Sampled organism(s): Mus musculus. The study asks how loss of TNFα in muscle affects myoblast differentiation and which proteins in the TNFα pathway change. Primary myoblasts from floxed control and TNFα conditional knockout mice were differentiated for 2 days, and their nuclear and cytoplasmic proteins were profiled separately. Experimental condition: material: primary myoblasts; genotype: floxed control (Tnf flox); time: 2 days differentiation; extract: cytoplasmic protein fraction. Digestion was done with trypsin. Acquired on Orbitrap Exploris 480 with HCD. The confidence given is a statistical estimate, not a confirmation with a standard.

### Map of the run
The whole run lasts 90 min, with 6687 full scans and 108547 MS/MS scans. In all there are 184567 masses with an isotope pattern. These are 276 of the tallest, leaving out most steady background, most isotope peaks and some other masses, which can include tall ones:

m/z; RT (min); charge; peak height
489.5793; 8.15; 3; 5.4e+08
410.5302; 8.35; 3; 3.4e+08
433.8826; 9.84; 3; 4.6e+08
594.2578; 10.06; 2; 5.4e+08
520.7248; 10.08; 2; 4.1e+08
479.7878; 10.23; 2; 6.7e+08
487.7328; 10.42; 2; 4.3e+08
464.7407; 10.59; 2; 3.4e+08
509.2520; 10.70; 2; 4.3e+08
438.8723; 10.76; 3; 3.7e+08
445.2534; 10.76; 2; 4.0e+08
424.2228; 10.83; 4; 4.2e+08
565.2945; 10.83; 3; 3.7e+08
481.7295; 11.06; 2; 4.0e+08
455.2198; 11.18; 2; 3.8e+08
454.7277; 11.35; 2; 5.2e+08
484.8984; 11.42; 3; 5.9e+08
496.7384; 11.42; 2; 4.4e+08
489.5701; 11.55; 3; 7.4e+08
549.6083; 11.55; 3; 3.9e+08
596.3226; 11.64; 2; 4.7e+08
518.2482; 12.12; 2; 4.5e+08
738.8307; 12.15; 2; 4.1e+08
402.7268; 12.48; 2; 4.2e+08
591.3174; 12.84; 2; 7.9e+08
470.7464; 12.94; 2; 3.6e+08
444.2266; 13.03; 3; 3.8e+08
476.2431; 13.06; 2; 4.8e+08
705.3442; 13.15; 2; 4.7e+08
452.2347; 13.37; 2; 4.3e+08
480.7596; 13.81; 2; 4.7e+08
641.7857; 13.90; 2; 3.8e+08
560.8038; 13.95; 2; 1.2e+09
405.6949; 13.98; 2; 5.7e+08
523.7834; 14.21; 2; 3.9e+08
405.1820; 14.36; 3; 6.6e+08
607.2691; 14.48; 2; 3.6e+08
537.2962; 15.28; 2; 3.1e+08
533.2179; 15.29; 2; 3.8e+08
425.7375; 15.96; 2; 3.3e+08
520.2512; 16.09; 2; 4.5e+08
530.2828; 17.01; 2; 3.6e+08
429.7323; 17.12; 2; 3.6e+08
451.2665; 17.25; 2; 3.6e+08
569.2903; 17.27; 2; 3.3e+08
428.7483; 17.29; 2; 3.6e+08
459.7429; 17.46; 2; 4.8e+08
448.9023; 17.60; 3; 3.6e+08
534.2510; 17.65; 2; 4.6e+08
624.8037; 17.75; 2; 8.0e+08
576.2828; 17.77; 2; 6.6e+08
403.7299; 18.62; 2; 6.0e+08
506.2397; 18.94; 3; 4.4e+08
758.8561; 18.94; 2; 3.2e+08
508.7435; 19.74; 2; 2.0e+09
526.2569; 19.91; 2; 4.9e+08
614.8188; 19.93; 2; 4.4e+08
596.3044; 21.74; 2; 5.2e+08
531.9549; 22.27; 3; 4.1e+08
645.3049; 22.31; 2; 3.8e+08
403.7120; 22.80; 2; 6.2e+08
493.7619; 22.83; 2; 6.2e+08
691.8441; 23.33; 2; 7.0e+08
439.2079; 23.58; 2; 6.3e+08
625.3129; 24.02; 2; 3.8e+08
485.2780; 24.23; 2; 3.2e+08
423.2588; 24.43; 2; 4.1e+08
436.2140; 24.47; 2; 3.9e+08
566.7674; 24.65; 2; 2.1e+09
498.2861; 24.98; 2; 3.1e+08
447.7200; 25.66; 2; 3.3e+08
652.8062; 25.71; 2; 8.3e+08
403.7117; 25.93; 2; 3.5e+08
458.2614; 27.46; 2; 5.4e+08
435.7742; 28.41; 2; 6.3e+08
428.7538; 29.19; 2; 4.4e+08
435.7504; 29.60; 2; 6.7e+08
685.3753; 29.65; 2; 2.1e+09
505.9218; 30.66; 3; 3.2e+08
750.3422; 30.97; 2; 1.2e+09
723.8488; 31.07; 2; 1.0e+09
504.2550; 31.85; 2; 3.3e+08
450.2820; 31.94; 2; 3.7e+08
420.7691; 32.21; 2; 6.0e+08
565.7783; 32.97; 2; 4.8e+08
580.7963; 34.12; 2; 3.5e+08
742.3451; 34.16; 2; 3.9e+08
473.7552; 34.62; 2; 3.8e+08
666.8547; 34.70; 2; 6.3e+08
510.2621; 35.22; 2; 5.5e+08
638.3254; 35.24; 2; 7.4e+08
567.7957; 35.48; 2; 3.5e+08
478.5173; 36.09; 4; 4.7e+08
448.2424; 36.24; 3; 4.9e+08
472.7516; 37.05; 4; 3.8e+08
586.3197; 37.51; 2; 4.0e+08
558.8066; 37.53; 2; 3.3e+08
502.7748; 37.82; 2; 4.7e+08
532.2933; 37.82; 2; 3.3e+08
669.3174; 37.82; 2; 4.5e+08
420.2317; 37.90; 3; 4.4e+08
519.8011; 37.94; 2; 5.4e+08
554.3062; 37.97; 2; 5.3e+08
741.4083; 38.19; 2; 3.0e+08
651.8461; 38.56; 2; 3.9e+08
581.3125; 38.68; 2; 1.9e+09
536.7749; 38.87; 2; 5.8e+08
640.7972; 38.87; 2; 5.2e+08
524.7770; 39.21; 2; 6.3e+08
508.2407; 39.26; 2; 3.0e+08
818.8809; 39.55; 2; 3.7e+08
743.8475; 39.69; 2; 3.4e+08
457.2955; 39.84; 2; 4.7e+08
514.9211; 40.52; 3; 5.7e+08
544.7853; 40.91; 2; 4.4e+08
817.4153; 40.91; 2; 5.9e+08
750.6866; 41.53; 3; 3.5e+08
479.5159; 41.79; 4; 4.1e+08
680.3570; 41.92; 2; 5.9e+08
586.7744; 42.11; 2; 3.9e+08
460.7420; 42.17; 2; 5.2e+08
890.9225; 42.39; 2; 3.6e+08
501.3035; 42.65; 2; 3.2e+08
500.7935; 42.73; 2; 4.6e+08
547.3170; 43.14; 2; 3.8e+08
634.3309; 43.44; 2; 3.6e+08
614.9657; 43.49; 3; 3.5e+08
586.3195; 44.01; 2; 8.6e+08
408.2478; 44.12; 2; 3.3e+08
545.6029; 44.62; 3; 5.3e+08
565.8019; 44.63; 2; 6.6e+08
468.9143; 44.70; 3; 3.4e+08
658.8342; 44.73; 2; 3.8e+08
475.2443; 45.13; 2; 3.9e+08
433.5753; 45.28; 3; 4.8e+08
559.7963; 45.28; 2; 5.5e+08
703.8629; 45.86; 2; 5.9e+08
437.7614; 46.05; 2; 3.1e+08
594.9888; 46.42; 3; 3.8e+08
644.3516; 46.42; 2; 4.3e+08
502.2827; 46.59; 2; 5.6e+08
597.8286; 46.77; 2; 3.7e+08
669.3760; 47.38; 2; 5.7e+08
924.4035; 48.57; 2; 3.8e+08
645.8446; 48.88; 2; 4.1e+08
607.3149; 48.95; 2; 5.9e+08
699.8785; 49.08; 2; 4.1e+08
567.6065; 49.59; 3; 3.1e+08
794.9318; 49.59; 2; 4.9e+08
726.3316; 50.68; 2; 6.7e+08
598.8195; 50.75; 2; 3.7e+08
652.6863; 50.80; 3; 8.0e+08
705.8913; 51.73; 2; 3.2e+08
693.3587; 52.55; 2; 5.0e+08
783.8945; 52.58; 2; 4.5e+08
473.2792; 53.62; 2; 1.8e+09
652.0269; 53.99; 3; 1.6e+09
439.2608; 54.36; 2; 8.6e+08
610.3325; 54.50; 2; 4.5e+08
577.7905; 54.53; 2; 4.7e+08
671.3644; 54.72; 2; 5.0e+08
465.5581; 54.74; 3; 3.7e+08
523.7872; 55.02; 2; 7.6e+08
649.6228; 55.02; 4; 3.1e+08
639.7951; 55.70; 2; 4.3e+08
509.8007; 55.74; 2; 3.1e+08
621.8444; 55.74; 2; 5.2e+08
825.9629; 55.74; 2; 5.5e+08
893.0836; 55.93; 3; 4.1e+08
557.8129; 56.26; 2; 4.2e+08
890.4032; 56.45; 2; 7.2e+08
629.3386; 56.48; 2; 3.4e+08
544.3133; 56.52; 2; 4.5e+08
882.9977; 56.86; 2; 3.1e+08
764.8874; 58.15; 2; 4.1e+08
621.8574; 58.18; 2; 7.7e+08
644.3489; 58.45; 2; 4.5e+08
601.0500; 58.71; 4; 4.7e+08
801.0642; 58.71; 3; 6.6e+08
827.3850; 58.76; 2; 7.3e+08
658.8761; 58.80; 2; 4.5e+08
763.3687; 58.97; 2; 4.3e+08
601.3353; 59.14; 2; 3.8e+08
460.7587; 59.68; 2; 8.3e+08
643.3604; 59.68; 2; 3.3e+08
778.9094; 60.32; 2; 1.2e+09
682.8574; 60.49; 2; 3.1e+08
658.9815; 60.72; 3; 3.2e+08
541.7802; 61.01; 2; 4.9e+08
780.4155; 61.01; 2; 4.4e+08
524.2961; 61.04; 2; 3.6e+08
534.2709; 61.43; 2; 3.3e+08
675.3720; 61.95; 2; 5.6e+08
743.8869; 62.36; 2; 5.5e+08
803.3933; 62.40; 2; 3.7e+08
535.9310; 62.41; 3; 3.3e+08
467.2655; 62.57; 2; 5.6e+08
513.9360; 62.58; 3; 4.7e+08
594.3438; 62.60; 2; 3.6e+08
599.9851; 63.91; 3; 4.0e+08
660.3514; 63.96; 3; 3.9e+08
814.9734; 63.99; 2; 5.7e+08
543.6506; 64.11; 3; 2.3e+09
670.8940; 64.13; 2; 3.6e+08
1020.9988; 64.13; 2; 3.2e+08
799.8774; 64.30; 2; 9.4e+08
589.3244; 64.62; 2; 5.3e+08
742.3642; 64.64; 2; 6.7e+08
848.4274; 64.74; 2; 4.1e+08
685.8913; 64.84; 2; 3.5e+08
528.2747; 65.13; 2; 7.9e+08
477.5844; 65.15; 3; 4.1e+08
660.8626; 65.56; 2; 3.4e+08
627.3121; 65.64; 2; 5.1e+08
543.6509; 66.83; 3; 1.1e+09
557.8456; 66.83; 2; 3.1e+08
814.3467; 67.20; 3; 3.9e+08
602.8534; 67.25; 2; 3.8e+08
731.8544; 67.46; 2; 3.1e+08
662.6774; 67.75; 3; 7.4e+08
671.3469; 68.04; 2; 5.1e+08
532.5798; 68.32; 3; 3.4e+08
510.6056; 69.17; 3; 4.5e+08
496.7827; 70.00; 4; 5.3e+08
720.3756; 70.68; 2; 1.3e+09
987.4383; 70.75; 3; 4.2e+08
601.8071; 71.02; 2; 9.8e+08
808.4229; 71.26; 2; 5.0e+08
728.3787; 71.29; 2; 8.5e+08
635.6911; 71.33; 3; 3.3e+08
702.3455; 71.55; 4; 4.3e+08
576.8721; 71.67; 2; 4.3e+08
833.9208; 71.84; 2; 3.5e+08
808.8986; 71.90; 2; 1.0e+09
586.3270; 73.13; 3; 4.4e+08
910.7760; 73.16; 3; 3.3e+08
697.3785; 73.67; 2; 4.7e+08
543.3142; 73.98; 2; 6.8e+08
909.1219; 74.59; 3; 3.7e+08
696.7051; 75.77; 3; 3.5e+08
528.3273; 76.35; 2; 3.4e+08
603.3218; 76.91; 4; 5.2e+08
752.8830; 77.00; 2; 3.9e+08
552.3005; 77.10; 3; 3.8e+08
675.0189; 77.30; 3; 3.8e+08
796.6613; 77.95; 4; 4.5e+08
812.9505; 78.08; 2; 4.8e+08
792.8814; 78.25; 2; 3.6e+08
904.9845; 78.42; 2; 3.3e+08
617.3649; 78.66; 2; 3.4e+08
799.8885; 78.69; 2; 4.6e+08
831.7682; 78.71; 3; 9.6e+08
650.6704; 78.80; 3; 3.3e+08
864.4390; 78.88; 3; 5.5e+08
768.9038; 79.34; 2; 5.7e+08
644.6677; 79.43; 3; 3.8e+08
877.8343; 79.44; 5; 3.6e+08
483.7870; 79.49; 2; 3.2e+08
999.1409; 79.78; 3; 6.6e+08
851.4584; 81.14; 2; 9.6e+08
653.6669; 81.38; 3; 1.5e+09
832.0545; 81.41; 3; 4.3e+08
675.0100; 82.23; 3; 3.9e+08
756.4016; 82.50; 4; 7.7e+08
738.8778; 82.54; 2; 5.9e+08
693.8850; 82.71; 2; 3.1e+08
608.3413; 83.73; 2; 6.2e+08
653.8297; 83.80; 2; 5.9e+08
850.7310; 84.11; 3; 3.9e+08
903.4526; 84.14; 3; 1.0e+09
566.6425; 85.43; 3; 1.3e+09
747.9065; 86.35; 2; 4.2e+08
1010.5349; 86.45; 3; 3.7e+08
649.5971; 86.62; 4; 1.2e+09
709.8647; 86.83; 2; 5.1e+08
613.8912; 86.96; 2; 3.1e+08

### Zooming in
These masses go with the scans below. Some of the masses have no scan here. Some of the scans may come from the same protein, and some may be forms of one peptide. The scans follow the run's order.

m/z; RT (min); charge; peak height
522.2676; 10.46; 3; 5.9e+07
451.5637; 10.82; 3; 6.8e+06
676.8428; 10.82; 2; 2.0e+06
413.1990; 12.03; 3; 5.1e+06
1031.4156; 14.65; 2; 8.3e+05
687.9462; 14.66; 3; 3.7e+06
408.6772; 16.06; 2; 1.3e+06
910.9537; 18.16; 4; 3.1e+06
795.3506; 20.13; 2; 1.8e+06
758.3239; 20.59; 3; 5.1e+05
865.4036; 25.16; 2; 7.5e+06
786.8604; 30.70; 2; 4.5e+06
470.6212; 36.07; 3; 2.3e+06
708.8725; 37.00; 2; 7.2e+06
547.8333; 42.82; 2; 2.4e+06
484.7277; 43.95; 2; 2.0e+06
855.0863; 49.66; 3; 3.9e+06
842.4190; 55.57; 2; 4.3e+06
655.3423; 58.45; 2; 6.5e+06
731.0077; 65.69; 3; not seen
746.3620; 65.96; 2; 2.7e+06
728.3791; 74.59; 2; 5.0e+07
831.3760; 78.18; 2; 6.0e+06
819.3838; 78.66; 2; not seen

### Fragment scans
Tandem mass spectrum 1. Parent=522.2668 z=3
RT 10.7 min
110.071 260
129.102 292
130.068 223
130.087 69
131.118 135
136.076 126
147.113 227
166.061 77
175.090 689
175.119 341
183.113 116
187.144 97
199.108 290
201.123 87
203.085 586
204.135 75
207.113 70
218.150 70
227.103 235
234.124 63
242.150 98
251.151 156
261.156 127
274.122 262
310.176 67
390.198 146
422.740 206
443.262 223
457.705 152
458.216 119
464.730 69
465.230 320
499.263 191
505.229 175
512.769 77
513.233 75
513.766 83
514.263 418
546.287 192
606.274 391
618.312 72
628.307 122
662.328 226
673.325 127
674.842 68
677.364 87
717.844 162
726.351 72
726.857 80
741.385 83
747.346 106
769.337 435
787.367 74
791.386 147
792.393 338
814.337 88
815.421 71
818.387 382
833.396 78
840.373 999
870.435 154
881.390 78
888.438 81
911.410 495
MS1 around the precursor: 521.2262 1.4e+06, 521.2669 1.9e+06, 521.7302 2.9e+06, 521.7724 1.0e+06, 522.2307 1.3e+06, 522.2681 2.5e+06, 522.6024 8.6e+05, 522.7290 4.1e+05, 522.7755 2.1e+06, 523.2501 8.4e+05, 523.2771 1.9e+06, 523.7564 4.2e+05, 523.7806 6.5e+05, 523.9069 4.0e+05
Ion assignments:
immonium H: 110.07
y1-H2O: 129.10
y1-NH3: 130.09
y1: 147.11
y2-NH3: 201.12
y2: 218.15
b2: 242.15
y4: 443.26
y11++: 662.33
y12-NH3++: 717.84
y12++: 726.35
y12++ M+1: 726.86
y7: 815.42
Proposed peptides:
#1 LQNWAHEKDPQAK (0.90)
Source protein: Vacuolar protein sorting-associated protein 11 homolog (Vps11, Q91W86)

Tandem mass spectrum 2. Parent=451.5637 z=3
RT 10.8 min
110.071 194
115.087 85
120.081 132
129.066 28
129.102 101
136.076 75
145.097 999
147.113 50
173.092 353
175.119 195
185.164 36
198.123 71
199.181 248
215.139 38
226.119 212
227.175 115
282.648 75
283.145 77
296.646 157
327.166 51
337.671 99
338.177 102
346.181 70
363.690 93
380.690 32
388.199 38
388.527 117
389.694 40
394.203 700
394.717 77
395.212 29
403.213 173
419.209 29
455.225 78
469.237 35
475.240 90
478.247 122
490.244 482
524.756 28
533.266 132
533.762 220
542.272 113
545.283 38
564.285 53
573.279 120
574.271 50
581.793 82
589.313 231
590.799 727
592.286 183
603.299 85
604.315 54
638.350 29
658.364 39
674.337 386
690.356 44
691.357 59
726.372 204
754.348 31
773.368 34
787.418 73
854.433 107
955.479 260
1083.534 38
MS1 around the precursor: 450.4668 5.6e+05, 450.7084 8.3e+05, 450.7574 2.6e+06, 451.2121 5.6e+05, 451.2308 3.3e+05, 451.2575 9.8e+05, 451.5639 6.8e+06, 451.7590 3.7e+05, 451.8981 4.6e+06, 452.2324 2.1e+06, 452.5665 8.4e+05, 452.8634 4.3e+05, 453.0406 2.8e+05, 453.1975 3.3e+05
Ion assignments:
immonium H: 110.07
a2: 145.10
b2: 173.09
y1: 175.12
PQ-CO internal: 198.12
PQ internal: 226.12
PQT internal: 327.17
y6++: 363.69
y10+++: 394.20
y3: 403.21
y7-NH3++: 419.21
PQTQ internal: 455.23
y8-H2O++: 469.24
y8++: 478.25
y4: 490.24
y9-H2O++: 533.27
y9-NH3++: 533.76
y9++: 542.27
y10-H2O++: 581.79
y5: 589.31
y10++: 590.80
PQTQH internal: 592.29
PQTQHV internal: 691.36
y6: 726.37
y7: 854.43
y8: 955.48
y9: 1083.53
Proposed peptides:
#1 TAPQTQHVSPMR (0.99)
Source protein: Elongation factor 1-delta (Eef1d, P57776)

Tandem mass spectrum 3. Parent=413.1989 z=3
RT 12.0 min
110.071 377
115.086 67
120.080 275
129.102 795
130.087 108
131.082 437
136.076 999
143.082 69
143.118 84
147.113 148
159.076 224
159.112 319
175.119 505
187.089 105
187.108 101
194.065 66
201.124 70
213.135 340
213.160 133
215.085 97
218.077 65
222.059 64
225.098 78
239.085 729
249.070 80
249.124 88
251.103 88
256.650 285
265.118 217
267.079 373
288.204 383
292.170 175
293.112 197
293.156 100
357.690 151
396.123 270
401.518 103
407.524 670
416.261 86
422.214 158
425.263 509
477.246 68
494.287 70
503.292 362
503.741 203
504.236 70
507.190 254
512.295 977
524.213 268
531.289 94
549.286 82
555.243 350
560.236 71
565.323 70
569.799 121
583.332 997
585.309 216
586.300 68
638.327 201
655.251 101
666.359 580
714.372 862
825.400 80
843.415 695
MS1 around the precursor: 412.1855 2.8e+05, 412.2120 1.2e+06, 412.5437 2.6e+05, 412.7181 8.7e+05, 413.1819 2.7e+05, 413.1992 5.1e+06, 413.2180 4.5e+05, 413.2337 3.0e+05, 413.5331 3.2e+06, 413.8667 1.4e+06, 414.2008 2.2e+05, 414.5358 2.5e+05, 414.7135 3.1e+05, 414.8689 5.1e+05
Ion assignments:
immonium H: 110.07
AS-CO internal: 131.08
immonium Y: 136.08
AS internal: 159.08
y1: 175.12
y3++: 213.14
b2-NH3: 215.09
SH internal: 225.10
CY-CO internal: 239.09
y4++: 256.65
YE-CO internal: 265.12
CY internal: 267.08
y2: 288.20
y5++: 292.17
YE internal: 293.11
y6++: 357.69
CYE internal: 396.12
parent-NH3+++: 407.52
y7++: 422.21
y3: 425.26
y4-H2O: 494.29
y8++: 503.74
b4-NH3: 507.19
y4: 512.30
b4: 524.21
y9++: 555.24
y5-H2O: 565.32
y5: 583.33
y6: 714.37
y7-H2O: 825.40
y7: 843.42
Proposed peptides:
#1 KCYEMASHLR (0.99)
Source protein: Profilin-1 (Pfn1, P62962)

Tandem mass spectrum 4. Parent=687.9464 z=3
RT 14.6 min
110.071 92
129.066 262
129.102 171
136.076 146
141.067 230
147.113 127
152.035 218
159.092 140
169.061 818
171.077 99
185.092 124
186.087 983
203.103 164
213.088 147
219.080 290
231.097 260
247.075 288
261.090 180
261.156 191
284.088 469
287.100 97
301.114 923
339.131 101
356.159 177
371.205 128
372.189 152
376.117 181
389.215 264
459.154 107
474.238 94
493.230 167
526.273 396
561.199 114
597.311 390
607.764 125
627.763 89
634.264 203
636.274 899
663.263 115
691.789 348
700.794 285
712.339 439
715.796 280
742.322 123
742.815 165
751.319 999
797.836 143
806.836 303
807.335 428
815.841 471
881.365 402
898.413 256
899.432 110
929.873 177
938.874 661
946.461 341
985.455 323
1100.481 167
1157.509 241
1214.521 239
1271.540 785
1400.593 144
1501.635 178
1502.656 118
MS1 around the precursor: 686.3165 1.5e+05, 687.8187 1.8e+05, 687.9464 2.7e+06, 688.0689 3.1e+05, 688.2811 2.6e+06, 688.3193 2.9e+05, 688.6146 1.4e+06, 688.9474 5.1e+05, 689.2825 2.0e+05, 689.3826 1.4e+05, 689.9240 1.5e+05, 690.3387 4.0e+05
Ion assignments:
immonium H: 110.07
y1-H2O: 129.10
y1: 147.11
immonium W: 159.09
b2-NH3: 169.06
b2: 186.09
ET-CO internal: 203.10
ET-H2O internal: 213.09
DM-CO internal: 219.08
ET internal: 231.10
DM internal: 247.08
ME internal: 261.09
y2: 261.16
b3-NH3: 284.09
GGGD internal: 287.10
b3: 301.11
y3-H2O: 371.21
y3-NH3: 372.19
DME internal: 376.12
y3: 389.22
y8++: 493.23
y4: 526.27
b5: 561.20
y5: 597.31
y11++: 607.76
y12-NH3++: 627.76
y12++: 636.27
y13-H2O++: 691.79
y13++: 700.79
y6: 712.34
y14-H2O++: 742.32
y14++: 751.32
y15-H2O++: 806.84
y15-NH3++: 807.34
y15++: 815.84
y16++: 881.37
y7: 898.41
y17-H2O++: 929.87
y17++: 938.87
y8: 985.46
y9: 1100.48
y10: 1157.51
y11: 1214.52
y12: 1271.54
y13: 1400.59
y14: 1501.64
Proposed peptides:
#1 GQDMETEGGGDSWDAHQNK (0.99)
Source protein: Transmembrane p24 trafficking protein 2 (Tmed2, Q8BPI2)

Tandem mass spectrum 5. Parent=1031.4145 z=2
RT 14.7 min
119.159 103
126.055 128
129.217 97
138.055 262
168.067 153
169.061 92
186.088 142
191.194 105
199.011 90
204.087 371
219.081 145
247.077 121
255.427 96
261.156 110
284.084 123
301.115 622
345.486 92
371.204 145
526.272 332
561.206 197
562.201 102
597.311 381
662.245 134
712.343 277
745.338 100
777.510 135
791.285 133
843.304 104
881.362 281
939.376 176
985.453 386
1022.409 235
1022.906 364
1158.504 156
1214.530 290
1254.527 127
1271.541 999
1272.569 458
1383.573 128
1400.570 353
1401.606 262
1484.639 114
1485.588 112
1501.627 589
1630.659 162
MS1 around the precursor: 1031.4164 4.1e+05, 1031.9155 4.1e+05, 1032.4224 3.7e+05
The same neutral mass as scan 4, in a different charge state and at about the same time. Recurring here: scan 4's y5, y6, y8, y11, y12, y13, y14 and y16++.
Ion assignments:
b2-NH3: 169.06
b2: 186.09
DM-CO internal: 219.08
DM internal: 247.08
y2: 261.16
b3-NH3: 284.08
b3: 301.12
y3-H2O: 371.20
y4: 526.27
b5: 561.21
y5: 597.31
b6: 662.25
y6: 712.34
b7: 791.29
y16++: 881.36
y8: 985.45
parent-H2O++: 1022.41
parent-NH3++: 1022.91
y11: 1214.53
y12-NH3: 1254.53
y12: 1271.54
y13-NH3: 1383.57
y13: 1400.57
y14: 1501.63
y15: 1630.66
Proposed peptides:
#1 GQDMETEGGGDSWDAHQNK (0.99)
Source protein: Transmembrane p24 trafficking protein 2 (Tmed2, Q8BPI2)

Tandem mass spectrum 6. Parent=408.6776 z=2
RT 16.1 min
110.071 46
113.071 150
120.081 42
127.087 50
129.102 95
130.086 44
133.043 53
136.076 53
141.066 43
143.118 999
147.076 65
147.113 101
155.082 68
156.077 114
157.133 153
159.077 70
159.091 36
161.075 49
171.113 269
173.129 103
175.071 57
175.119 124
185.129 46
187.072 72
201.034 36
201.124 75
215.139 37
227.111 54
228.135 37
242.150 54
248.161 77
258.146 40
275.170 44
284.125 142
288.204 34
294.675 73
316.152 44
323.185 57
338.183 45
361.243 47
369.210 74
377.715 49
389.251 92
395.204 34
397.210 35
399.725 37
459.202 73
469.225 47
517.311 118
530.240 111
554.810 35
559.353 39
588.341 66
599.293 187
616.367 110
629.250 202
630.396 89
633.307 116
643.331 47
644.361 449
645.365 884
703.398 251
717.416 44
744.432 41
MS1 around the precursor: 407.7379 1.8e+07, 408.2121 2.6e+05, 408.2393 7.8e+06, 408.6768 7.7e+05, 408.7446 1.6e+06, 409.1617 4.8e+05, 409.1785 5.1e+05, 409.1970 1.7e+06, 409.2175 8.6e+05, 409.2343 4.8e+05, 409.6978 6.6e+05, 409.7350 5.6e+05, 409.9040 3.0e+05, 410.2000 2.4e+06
Ion assignments:
immonium F: 120.08
immonium C(cam): 133.04
immonium Y: 136.08
y1: 175.12
y2: 338.18
y3: 395.20
y5: 599.29
Proposed peptides:
#1 GC[+57.0215]GFGYR (0.90)
Source protein: E3 ubiquitin-protein ligase RNF123 (Rnf123, Q5XPI3)

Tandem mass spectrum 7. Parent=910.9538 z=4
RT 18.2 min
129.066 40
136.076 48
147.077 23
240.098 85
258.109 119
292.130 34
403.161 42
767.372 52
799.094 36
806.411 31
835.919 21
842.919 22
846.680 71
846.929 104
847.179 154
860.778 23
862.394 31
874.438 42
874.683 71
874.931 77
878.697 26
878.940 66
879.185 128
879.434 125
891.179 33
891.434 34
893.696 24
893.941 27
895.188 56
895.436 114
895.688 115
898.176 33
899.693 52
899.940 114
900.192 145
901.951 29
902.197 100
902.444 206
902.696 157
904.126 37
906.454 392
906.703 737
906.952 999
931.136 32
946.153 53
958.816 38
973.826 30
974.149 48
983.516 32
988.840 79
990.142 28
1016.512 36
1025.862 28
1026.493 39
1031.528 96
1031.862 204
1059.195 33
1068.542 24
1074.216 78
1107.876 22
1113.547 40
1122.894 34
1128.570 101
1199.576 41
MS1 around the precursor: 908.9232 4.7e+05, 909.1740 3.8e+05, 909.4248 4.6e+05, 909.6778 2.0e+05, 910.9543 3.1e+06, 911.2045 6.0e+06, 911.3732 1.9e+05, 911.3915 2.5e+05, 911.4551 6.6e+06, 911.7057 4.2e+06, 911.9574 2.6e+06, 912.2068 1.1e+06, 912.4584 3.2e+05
Ion assignments:
immonium Y: 136.08
b3-NH3: 240.10
AGY internal: 292.13
b4-NH3: 403.16
y27++++: 846.93
y27++++ M+1: 847.18
y29++++: 878.94
y29++++ M+1: 879.19
y29++++ M+2: 879.43
b16++: 895.44
parent-H2O++++: 906.45
parent-NH3++++: 906.70
parent-NH3++++ M+1: 906.95
Proposed peptides:
#1 QAGYYSHALYLAENHAHHEWYLKIQLEDIK (0.25)
#2 another sequence or form (0.75)
Source protein: Vacuolar protein sorting-associated protein 11 homolog (Vps11, Q91W86), if the peptide is right

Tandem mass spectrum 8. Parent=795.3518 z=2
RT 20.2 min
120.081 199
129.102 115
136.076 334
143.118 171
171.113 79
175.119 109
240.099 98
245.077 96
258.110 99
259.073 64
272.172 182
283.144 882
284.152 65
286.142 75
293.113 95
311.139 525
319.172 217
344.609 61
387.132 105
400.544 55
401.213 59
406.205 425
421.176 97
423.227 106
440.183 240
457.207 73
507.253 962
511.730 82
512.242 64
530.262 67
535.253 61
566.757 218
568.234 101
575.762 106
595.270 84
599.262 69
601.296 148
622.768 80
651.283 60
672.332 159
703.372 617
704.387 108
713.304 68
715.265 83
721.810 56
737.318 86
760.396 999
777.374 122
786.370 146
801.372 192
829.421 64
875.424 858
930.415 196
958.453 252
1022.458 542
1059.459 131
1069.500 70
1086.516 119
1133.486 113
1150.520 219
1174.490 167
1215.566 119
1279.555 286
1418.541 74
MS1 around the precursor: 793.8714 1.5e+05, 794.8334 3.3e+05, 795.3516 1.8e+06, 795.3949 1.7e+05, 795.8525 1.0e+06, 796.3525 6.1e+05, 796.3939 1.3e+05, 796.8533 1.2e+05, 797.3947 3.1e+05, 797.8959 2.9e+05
Ion assignments:
immonium F: 120.08
immonium Y: 136.08
y1: 175.12
EQ-H2O internal: 240.10
EQ internal: 258.11
a2: 283.14
YE internal: 293.11
b2: 311.14
y3: 319.17
y4: 406.21
b3: 440.18
y5: 507.25
y10++: 511.73
y11-H2O++: 566.76
b4: 568.23
y11++: 575.76
y7: 703.37
y13-NH3++: 713.30
b5: 715.27
y13++: 721.81
y8: 760.40
y9: 875.42
y10-CH4SO: 958.45
y10: 1022.46
y11-CH4SO: 1086.52
y11-NH3: 1133.49
y11: 1150.52
y12-CH4SO: 1215.57
y12: 1279.56
Proposed peptides:
#1 FYEQM[+15.9949]N[+0.9840]GPVTSGSR (0.99)
Source protein: Elongation factor 1-delta (Eef1d, P57776)

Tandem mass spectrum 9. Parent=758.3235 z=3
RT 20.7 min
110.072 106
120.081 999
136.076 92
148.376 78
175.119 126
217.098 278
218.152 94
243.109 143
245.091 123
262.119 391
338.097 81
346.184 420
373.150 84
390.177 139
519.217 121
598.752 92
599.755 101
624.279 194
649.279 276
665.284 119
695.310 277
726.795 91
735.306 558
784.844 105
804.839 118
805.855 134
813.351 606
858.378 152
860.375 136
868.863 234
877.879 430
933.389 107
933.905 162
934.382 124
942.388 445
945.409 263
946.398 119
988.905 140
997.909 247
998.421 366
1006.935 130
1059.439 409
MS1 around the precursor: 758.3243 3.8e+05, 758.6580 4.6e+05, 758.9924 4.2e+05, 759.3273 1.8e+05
Ion assignments:
immonium H: 110.07
immonium F: 120.08
immonium Y: 136.08
y1: 175.12
NQ internal: 243.11
b2-NH3: 245.09
b2: 262.12
y3: 346.18
b3-NH3: 373.15
b3: 390.18
b4: 519.22
y10++: 598.75
y5: 624.28
y11++: 649.28
y6: 695.31
y13-NH3++: 726.80
y13++: 735.31
y14++: 784.84
y15-NH3++: 804.84
y15++: 813.35
y7: 858.38
y16-H2O++: 868.86
y16++: 877.88
y17-H2O++: 933.39
y17++: 942.39
y8: 945.41
y18-NH3++: 997.91
y9: 1059.44
Proposed peptides:
#1 FNQEEGVGDTHNSYAYDGNR (0.99)
Source protein: E3 ubiquitin-protein ligase RNF123 (Rnf123, Q5XPI3)

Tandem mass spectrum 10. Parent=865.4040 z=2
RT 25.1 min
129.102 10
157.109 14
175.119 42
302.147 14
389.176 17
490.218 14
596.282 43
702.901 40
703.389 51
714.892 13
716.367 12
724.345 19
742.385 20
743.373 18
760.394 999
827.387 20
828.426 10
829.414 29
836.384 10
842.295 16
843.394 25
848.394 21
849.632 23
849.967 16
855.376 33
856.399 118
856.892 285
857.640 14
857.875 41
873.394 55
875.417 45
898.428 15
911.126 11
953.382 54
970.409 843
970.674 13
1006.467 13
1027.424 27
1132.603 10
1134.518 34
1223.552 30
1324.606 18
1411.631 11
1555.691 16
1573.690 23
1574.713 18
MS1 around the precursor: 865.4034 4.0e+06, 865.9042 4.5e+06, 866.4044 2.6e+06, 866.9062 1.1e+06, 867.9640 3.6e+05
Relative to scan 8, the neutral mass is about 140.10 Da heavier. Recurring here: that scan's y1, y8 and y9. Shifted by that mass: scan 8's b5 to 855.38 (b6 here).
Ion assignments:
y1-H2O: 157.11
y1: 175.12
y3-NH3: 302.15
y4-NH3: 389.18
y5-NH3: 490.22
b4: 596.28
b5: 724.35
y8-H2O: 742.39
y8-NH3: 743.37
y8: 760.39
a6: 827.39
b6: 855.38
parent-H2O++: 856.40
parent-NH3++: 856.89
y9: 875.42
b7-NH3: 953.38
b7: 970.41
y10: 1006.47
b8: 1027.42
y11: 1134.52
b10: 1223.55
b11: 1324.61
b12: 1411.63
b14: 1555.69
y14: 1573.69
Proposed peptides:
#1 RFYEQMN[+0.9840]GPVTSGSR (0.99)
Source protein: Elongation factor 1-delta (Eef1d, P57776)

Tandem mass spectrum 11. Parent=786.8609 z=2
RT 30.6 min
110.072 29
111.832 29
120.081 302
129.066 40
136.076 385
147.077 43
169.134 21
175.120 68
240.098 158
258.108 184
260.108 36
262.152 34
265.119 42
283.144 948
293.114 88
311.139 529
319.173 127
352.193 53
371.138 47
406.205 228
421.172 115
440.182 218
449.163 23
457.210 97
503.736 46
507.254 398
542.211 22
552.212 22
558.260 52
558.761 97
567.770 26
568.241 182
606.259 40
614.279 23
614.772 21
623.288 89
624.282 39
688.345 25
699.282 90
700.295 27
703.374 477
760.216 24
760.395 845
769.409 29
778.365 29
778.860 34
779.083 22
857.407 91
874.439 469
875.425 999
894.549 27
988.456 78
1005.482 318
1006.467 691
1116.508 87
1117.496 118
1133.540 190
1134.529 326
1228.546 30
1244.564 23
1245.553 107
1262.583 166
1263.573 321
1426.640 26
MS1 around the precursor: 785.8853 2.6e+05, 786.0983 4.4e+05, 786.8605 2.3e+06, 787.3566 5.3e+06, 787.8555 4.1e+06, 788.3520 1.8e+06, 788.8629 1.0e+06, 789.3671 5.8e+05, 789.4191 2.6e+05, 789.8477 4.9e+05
Compared with scan 8, this peptide measures about 16.98 Da lighter. Recurring here: that scan's b3, b4, y1, y3, y4, y5, y7 and y8. Moved by the same mass: scan 8's y10 to 1005.48, y11 to 1133.54, y12 to 1262.58.
Ion assignments:
immonium F: 120.08
immonium Y: 136.08
y1: 175.12
EQ-H2O internal: 240.10
EQ internal: 258.11
QM internal: 260.11
y2: 262.15
YE-CO internal: 265.12
a2: 283.14
YE internal: 293.11
b2: 311.14
y3: 319.17
y7++: 352.19
y4: 406.21
YEQ internal: 421.17
b3: 440.18
y5: 507.25
YEQM internal: 552.21
y11-NH3++: 558.76
b4: 568.24
y12-NH3++: 623.29
b5: 699.28
y7: 703.37
y8: 760.40
y9-NH3: 857.41
y9: 874.44
y10-NH3: 988.46
y10: 1005.48
y11-NH3: 1116.51
y11: 1133.54
y12-H2O: 1244.56
y12-NH3: 1245.55
y12: 1262.58
Proposed peptides:
#1 FYEQMNGPVTSGSR (0.99)
Source protein: Elongation factor 1-delta (Eef1d, P57776)

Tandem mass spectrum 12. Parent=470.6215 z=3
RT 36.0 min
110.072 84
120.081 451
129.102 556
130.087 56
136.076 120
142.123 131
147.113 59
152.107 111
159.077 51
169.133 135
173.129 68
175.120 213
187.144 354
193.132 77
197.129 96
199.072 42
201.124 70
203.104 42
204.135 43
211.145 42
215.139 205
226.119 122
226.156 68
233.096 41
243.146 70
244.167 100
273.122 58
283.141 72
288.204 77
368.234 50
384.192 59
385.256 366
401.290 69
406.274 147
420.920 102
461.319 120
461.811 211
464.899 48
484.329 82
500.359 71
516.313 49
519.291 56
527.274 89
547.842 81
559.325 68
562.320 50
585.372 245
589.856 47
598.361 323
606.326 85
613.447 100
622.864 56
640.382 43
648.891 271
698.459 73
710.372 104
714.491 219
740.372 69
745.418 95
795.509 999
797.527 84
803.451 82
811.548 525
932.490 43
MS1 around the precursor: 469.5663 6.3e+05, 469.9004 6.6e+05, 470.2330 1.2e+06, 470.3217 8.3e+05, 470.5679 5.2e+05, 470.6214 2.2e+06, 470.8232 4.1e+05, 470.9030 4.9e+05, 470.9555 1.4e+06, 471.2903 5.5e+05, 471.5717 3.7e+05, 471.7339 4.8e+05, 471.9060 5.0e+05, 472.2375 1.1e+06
Ion assignments:
TG internal: 159.08
TV-CO internal: 173.13
y1: 175.12
a2: 187.14
y3++: 193.13
b2-H2O: 197.13
TV internal: 201.12
TT internal: 203.10
PI internal: 211.15
b2: 215.14
KP internal: 226.16
NK internal: 243.15
TGN internal: 273.12
y2: 288.20
y3-NH3: 368.23
y3: 385.26
y4: 484.33
y10++: 547.84
y5: 585.37
y11-NH3++: 589.86
y11++: 598.36
y12-NH3++: 640.38
y12++: 648.89
y6: 698.46
y7: 795.51
Proposed peptides:
#1 LTTGNKPITVPLR (0.99)
Source protein: Protein-glucosylgalactosylhydroxylysine glucosidase (Pgghg, Q8BP56)

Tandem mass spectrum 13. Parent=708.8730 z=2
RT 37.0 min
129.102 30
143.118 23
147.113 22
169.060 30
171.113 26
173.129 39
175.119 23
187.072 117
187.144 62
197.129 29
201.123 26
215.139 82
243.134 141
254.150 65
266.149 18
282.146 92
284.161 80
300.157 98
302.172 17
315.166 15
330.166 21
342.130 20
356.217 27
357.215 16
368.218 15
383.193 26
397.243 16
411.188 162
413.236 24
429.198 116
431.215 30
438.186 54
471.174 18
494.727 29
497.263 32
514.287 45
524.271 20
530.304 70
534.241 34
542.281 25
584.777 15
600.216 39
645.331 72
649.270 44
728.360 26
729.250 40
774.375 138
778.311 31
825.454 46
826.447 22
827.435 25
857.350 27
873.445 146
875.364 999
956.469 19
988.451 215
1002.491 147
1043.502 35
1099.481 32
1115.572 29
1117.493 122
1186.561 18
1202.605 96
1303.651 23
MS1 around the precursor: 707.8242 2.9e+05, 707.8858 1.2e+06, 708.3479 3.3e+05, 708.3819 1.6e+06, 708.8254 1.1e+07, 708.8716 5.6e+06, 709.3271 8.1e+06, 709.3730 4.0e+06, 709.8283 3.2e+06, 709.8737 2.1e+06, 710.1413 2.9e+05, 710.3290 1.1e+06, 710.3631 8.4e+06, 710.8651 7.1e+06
Ion assignments:
y1: 175.12
a2: 187.14
b2-H2O: 197.13
b2: 215.14
b3-H2O: 284.16
b3: 302.17
SLE internal: 330.17
b4-H2O: 397.24
TSLE internal: 431.22
y4: 530.30
y5: 645.33
y6: 774.38
y7: 873.45
y8: 1002.49
y9: 1115.57
y10: 1202.61
y11: 1303.65
Proposed peptides:
#1 ITSLEVEN[+0.9840]QNLR (0.98)
Source protein: Elongation factor 1-delta (Eef1d, P57776)

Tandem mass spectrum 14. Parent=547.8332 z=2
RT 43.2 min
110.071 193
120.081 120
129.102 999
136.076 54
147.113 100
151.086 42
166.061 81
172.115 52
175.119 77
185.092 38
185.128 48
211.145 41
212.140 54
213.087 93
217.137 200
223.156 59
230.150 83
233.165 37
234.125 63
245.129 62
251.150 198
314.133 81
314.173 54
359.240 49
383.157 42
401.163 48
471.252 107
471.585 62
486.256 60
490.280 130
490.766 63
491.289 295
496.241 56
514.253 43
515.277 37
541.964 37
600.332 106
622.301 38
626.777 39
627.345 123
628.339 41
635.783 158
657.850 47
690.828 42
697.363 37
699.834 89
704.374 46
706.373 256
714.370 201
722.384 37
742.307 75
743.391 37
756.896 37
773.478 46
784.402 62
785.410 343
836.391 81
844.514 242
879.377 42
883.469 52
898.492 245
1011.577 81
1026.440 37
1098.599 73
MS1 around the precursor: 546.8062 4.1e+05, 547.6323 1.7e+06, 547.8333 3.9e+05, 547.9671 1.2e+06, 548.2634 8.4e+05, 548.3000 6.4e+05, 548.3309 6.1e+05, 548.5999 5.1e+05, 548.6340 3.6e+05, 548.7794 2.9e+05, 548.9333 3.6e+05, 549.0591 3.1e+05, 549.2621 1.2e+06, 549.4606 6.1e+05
Ion assignments:
immonium H: 110.07
y1-H2O: 129.10
y1: 147.11
a2: 223.16
b2: 251.15
y9++: 491.29
b7-H2O: 704.37
b7: 722.38
y7: 773.48
y8: 844.51
Proposed peptides:
#1 LHAEAISLLK (0.99)
Source protein: Vacuolar protein sorting-associated protein 11 homolog (Vps11, Q91W86)
Likely co-fragmented peptide: KTPDTSLLASHMLAR, 3+, precursor 547.63. Ions: y1 175.12, b2 230.15, y3 359.24, y4 490.28, y6 714.37, b7 743.39, y7 785.41, y8 898.49, y9 1011.58

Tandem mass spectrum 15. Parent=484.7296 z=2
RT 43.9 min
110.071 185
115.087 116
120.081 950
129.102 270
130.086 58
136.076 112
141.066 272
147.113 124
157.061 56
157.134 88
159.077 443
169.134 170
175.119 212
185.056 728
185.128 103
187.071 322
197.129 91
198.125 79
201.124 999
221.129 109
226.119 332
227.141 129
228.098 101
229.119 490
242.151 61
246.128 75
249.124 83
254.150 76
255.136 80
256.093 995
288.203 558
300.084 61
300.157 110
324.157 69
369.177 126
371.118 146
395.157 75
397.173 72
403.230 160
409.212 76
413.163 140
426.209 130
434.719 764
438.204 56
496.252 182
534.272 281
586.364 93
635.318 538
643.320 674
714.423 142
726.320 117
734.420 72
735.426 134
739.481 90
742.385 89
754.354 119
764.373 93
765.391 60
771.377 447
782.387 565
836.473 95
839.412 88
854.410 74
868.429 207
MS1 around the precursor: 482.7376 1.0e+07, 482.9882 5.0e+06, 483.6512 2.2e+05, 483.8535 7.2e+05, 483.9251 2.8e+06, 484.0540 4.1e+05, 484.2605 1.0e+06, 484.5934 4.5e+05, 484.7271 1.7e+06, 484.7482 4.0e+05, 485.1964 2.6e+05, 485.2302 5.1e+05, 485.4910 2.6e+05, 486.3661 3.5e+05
Ion assignments:
immonium F: 120.08
a2: 159.08
y1: 175.12
b2: 187.07
y2: 288.20
y3: 403.23
y4: 534.27
y5: 635.32
y6-H2O: 764.37
y6: 782.39
Proposed peptides:
#1 GEFTMDLR (0.99)
Source protein: Profilin-1 (Pfn1, P62962)

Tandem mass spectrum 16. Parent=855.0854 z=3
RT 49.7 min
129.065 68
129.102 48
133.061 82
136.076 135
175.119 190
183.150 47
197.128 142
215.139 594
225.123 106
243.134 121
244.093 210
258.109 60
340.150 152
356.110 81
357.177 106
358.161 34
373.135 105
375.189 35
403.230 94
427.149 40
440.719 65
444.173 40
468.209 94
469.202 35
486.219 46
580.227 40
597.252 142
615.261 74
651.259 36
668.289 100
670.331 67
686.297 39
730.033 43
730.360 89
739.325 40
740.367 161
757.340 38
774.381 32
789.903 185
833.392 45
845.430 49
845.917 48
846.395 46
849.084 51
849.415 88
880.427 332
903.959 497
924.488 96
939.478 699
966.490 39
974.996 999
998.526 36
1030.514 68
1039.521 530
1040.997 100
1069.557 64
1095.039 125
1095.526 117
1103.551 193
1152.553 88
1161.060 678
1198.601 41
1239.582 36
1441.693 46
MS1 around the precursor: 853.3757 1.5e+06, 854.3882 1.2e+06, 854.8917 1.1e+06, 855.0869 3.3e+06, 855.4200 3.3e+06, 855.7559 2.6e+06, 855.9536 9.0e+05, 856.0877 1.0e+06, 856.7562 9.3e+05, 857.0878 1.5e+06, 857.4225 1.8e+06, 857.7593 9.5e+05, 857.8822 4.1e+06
Ion assignments:
y1: 175.12
a2: 215.14
b2-H2O: 225.12
b2: 243.13
DQ internal: 244.09
QE internal: 258.11
b3-H2O: 340.15
IDQ internal: 357.18
b3: 358.16
DQE internal: 373.14
y3: 403.23
y7++: 440.72
DQEA internal: 444.17
b4-H2O: 468.21
b4: 486.22
b5-H2O: 597.25
b5: 615.26
b6-H2O: 668.29
b6: 686.30
b7-H2O: 739.33
y12++: 740.37
b7: 757.34
y20+++: 774.38
y13++: 789.90
y14-NH3++: 845.92
parent-H2O+++: 849.08
parent-NH3+++: 849.42
y7: 880.43
y15++: 903.96
y16++: 939.48
y17-NH3++: 966.49
y17++: 975.00
y18-H2O++: 1030.51
y18++: 1039.52
y19-NH3++: 1095.04
y19++: 1103.55
y20-NH3++: 1152.55
y20++: 1161.06
Proposed peptides:
#1 EIDQEAAVEVSQLRDPQHDLDR (0.99)
Source protein: Cytochrome b-c1 complex subunit Rieske, mitochondrial (Uqcrfs1, Q9CR68)

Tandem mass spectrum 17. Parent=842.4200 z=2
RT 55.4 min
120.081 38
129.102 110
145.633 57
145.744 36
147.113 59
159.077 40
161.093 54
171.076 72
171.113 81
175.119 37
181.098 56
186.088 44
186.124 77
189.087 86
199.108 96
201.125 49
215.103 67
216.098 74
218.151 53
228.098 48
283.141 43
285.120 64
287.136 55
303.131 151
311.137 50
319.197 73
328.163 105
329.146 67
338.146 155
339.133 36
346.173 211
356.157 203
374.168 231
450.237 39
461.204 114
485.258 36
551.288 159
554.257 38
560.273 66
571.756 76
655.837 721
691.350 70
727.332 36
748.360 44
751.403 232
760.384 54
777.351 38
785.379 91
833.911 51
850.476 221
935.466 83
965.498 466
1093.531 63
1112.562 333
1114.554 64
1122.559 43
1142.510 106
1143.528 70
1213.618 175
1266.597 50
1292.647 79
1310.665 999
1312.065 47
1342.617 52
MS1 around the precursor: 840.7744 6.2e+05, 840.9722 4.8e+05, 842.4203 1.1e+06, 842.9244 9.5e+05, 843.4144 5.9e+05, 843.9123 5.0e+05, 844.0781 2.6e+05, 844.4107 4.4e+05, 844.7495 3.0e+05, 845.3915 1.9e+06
Ion assignments:
immonium F: 120.08
y1-H2O: 129.10
y1: 147.11
TG internal: 159.08
a2: 161.09
b2-H2O: 171.08
PT-CO internal: 171.11
PT-H2O internal: 181.10
GGA internal: 186.09
b2: 189.09
PT internal: 199.11
y2-NH3: 201.13
N[+0.9840]V internal: 215.10
TGG internal: 216.10
y2: 218.15
b3-H2O: 228.10
GGAP internal: 283.14
b4-H2O: 285.12
TGGA internal: 287.14
b4: 303.13
y3: 319.20
a5: 346.17
b5-H2O: 356.16
b5: 374.17
y4: 450.24
PTFN[+0.9840] internal: 461.20
y5: 551.29
b7-H2O: 554.26
PTFN[+0.9840]V internal: 560.27
y12++: 655.84
y13++: 691.35
y7: 751.40
parent-NH3++: 833.91
y8: 850.48
y9: 965.50
y10: 1112.56
y11: 1213.62
y12-H2O: 1292.65
y12: 1310.67
Proposed peptides:
#1 STGGAPTFN[+0.9840]VTVTMTAK (0.99)
Source protein: Profilin-1 (Pfn1, P62962)

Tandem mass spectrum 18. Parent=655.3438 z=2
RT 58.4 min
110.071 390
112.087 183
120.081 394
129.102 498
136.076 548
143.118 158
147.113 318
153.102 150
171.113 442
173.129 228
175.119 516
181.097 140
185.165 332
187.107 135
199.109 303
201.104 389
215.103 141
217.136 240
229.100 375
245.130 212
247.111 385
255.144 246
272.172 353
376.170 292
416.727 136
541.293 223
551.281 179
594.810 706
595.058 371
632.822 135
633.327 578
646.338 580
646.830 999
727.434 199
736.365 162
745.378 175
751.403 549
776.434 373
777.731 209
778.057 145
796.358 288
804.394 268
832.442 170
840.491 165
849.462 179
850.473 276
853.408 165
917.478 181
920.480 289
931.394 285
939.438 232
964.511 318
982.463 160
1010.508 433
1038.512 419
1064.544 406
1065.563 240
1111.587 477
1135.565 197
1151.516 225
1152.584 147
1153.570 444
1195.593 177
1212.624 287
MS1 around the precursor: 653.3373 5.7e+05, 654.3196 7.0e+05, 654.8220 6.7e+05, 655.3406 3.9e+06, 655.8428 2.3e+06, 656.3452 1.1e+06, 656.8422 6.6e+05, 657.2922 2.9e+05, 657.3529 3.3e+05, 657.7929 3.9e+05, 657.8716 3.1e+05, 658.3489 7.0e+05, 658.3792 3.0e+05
Relative to scan 17, this peptide measures about 374.15 Da lighter. Recurring here: scan 17's y1, y5, y7 and y8.
Ion assignments:
immonium F: 120.08
y1-H2O: 129.10
y1: 147.11
a2: 171.11
b2-H2O: 181.10
b2: 199.11
y8-H2O++: 416.73
y5: 551.28
y6-NH3: 633.33
parent-H2O++: 646.34
parent-NH3++: 646.83
y7: 751.40
y8: 850.47
y9: 964.51
y10: 1111.59
y11-NH3: 1195.59
y11: 1212.62
Proposed peptides:
#1 PTFNVTVTMTAK (0.99)
Source protein: Profilin-1 (Pfn1, P62962)

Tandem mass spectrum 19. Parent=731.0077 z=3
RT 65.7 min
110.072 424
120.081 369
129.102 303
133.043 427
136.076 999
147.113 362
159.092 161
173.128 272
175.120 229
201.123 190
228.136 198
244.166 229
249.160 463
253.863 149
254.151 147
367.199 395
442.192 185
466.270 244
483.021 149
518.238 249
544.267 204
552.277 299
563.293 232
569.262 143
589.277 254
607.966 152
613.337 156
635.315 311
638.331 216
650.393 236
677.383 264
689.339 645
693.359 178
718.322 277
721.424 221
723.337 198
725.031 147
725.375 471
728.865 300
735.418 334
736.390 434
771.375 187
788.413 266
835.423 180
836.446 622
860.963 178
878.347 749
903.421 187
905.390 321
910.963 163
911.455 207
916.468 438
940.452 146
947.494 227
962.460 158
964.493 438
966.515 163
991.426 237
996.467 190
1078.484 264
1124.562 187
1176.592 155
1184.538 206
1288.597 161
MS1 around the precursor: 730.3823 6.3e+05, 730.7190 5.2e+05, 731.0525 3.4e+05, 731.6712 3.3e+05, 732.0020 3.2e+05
Ion assignments:
y1-H2O: 129.10
immonium C(cam): 133.04
immonium Y: 136.08
y1: 147.11
a2: 249.16
y3: 367.20
y4: 466.27
y6: 650.39
y7: 721.42
b6: 723.34
y8: 836.45
y9-NH3: 947.49
y9: 964.49
y10: 1124.56
Proposed peptides:
#1 YIDSLMADGTC[+57.0215]QDAAIVGYK (0.90)
Source protein: Profilin-1 (Pfn1, P62962)

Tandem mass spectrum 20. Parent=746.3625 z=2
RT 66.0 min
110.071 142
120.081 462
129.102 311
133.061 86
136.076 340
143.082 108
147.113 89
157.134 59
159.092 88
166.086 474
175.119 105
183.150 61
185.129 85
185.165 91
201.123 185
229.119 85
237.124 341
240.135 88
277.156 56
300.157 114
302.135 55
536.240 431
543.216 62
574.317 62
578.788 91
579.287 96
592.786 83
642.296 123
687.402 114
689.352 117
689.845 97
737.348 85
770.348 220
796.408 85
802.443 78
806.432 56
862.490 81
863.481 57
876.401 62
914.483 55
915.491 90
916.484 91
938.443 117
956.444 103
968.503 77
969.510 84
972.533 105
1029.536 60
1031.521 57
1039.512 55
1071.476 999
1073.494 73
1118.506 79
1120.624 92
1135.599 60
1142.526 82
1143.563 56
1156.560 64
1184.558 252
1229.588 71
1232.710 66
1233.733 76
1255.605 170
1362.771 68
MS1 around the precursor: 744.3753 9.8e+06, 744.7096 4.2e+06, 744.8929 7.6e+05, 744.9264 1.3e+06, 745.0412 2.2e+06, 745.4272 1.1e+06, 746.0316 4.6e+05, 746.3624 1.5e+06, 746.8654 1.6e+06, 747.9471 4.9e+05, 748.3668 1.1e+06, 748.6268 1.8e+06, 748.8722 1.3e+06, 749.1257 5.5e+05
Ion assignments:
immonium H: 110.07
immonium F: 120.08
AA internal: 143.08
IA-CO internal: 157.13
y1: 166.09
IA internal: 185.13
DI-CO internal: 201.12
DI internal: 229.12
y2: 237.12
DIA internal: 300.16
SVD internal: 302.14
b9++: 536.24
b4: 543.22
b10++: 592.79
b5: 642.30
parent-H2O++: 737.35
b6: 770.35
b8-H2O: 938.44
b8: 956.44
b9: 1071.48
a10: 1156.56
b10: 1184.56
b11: 1255.61
Proposed peptides:
#1 FEEHVQSVDIAAF (0.99)
Source protein: Elongation factor 1-delta (Eef1d, P57776)

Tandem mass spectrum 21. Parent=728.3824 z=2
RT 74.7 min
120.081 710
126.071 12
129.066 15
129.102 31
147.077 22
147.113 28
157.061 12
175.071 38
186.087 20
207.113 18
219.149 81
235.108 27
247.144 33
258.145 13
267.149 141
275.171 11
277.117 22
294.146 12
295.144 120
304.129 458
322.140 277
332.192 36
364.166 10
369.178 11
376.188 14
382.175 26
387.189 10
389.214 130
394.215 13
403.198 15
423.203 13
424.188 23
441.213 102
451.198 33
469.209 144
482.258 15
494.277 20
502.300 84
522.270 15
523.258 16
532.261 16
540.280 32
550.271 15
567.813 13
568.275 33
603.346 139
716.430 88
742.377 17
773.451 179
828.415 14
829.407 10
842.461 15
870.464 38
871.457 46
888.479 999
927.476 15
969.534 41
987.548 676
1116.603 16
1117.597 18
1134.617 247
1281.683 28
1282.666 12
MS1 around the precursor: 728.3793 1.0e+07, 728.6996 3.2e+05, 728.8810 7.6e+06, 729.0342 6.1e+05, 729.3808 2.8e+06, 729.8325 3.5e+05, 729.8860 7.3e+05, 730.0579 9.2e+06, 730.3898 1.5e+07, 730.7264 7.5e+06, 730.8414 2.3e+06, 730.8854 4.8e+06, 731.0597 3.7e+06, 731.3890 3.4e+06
Ion assignments:
immonium F: 120.08
y1-H2O: 129.10
a2: 147.08
y1: 147.11
b2-H2O: 157.06
b2: 175.07
GQ internal: 186.09
SF-CO internal: 207.11
FV-CO internal: 219.15
SF internal: 235.11
FV internal: 247.14
y2-NH3: 258.15
FF-CO internal: 267.15
y2: 275.17
a3: 294.15
FF internal: 295.14
b3-H2O: 304.13
b3: 322.14
y3: 332.19
SFF-H2O internal: 364.17
SFF internal: 382.18
N[+0.9840]GLT internal: 387.19
y4: 389.21
FFV internal: 394.22
a4: 441.21
b4-H2O: 451.20
b4: 469.21
y10++: 494.28
y5: 502.30
a5: 540.28
b5-H2O: 550.27
y11++: 567.81
b5: 568.28
y6: 603.35
y7: 716.43
y8: 773.45
y9-H2O: 870.46
y9-NH3: 871.46
y9: 888.48
y10-H2O: 969.53
y10: 987.55
y11-H2O: 1116.60
y11-NH3: 1117.60
y11: 1134.62
y12: 1281.68
Proposed peptides:
#1 SSFFVN[+0.9840]GLTLGGQK (0.99)
Source protein: Profilin-1 (Pfn1, P62962)

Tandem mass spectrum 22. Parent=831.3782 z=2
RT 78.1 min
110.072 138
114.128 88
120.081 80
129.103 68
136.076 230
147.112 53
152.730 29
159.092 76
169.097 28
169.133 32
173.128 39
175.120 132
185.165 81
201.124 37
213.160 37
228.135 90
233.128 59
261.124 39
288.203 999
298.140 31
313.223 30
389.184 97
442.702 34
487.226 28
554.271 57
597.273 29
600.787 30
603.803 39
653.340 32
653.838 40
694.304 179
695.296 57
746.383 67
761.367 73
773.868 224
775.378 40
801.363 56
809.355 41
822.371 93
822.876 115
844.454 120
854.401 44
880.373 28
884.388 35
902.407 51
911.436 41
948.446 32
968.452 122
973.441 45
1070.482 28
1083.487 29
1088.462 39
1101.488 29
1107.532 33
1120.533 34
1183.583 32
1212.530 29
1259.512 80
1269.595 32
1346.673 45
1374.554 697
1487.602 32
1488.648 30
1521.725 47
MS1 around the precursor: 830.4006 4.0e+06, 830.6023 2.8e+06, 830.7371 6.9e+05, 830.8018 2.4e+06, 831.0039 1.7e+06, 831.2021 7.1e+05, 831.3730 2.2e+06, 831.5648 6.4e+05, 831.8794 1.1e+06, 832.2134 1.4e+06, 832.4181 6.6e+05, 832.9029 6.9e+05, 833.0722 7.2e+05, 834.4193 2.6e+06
Compared with scan 15, this peptide measures about 693.30 Da heavier. Shared peaks include scan 15's y1 and y2. Shifted by that mass: scan 15's b2 to 880.37 (b8 here).
Ion assignments:
immonium F: 120.08
SL-CO internal: 173.13
y1: 175.12
SL internal: 201.12
y2: 288.20
y10-H2O++: 597.27
b6: 694.30
parent-H2O++: 822.37
parent-NH3++: 822.88
b8: 880.37
y7: 911.44
y8: 968.45
y9: 1083.49
b11: 1259.51
b12: 1374.55
Proposed peptides:
#1 DSLLQDGEFTMDLR with a sodium ion in place of a proton (+21.982 Da) (unlocalised) (0.90)
Source protein: Profilin-1 (Pfn1, P62962)

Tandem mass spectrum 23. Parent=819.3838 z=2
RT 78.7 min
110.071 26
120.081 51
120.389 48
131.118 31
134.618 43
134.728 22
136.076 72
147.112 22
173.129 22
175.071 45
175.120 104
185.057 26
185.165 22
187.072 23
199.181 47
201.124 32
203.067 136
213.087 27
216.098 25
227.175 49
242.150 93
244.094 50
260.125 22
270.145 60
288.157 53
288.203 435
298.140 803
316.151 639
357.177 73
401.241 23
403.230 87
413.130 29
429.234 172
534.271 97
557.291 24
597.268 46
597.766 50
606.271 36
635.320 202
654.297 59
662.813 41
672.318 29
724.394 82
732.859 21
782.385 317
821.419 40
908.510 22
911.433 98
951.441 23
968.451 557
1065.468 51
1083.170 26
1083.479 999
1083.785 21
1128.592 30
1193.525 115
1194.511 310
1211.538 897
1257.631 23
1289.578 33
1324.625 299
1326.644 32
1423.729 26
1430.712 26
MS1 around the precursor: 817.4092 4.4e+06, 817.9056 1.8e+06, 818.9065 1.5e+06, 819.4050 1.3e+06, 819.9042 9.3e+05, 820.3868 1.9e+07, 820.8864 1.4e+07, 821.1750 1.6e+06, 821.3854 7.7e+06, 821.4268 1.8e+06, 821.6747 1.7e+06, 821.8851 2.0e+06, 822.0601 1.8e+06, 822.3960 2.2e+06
Relative to scan 15, this peptide measures about 669.31 Da heavier. Recurring here: that scan's y1, y2 and y3.
Ion assignments:
immonium F: 120.08
a2: 175.07
y1: 175.12
b2-H2O: 185.06
b2: 203.07
a3: 288.16
y2: 288.20
b3-H2O: 298.14
b3: 316.15
LQD internal: 357.18
a4: 401.24
y3: 403.23
b4: 429.23
b5: 557.29
b6: 672.32
Proposed peptides:
#1 DSLLQDGEFT[-18.0106]M[+15.9949]DLR (0.65)
#2 DSLLQDGE[-18.0106]FTM[+15.9949]DLR (0.20)
#3 another sequence or form (0.15)
Too few site-determining ions to place the modification firmly.
Source protein: Profilin-1 (Pfn1, P62962)

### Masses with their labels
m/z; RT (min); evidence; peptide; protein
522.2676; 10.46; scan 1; LQNWAHEKDPQAK; Vps11
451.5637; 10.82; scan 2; TAPQTQHVSPMR; Eef1d
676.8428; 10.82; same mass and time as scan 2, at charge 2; TAPQTQHVSPMR; Eef1d
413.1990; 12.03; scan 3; KCYEMASHLR; Pfn1
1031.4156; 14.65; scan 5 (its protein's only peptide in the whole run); GQDMETEGGGDSWDAHQNK; Tmed2 (rests on one peptide)
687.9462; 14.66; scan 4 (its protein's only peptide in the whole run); GQDMETEGGGDSWDAHQNK; Tmed2 (rests on one peptide)
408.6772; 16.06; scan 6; GC[+57.0215]GFGYR; Rnf123
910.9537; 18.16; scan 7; QAGYYSHALYLAENHAHHEWYLKIQLEDIK (only a guess); Vps11, if the peptide is right
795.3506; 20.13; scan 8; FYEQM[+15.9949]N[+0.9840]GPVTSGSR; Eef1d
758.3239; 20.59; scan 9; FNQEEGVGDTHNSYAYDGNR; Rnf123
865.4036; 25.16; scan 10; RFYEQMN[+0.9840]GPVTSGSR; Eef1d
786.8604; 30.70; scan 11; FYEQMNGPVTSGSR; Eef1d
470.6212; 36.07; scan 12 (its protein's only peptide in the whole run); LTTGNKPITVPLR; Pgghg (rests on one peptide)
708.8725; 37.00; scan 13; ITSLEVEN[+0.9840]QNLR; Eef1d
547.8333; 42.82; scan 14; LHAEAISLLK; Vps11
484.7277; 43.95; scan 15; GEFTMDLR; Pfn1
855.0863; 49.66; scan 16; EIDQEAAVEVSQLRDPQHDLDR; Uqcrfs1
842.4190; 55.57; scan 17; STGGAPTFN[+0.9840]VTVTMTAK; Pfn1
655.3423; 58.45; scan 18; PTFNVTVTMTAK; Pfn1
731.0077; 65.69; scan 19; YIDSLMADGTC[+57.0215]QDAAIVGYK; Pfn1
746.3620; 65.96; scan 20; FEEHVQSVDIAAF; Eef1d
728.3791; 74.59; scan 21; SSFFVN[+0.9840]GLTLGGQK; Pfn1
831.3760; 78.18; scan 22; DSLLQDGEFTMDLR and a sodium ion in place of a proton (+21.982 Da), position not fixed by the fragments; Pfn1
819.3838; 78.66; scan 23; DSLLQDGEFT[-18.0106]M[+15.9949]DLR (site uncertain); Pfn1

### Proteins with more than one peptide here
- Scans 1 and 14: 2 peptides of Vacuolar protein sorting-associated protein 11 homolog (Vps11, Q91W86). These scans cover residues 631-643 and 646-655 of its 941 residues. Scan 7 may belong here too.
- Scans 2, 8, 10, 11, 13 and 20: 5 peptides of Elongation factor 1-delta (Eef1d, P57776). These scans cover residues 24-38, 84-95, 125-136 and 266-278 of its 281 residues.
- Scans 3, 15, 17, 18, 19, 21, 22 and 23: 7 peptides of Profilin-1 (Pfn1, P62962). These scans cover residues 7-26, 57-70, 76-89, 92-108 and 127-136 of its 140 residues.
- Scans 6 and 9: 2 peptides of E3 ubiquitin-protein ligase RNF123 (Rnf123, Q5XPI3). These scans cover residues 158-177 and 976-982 of its 1314 residues.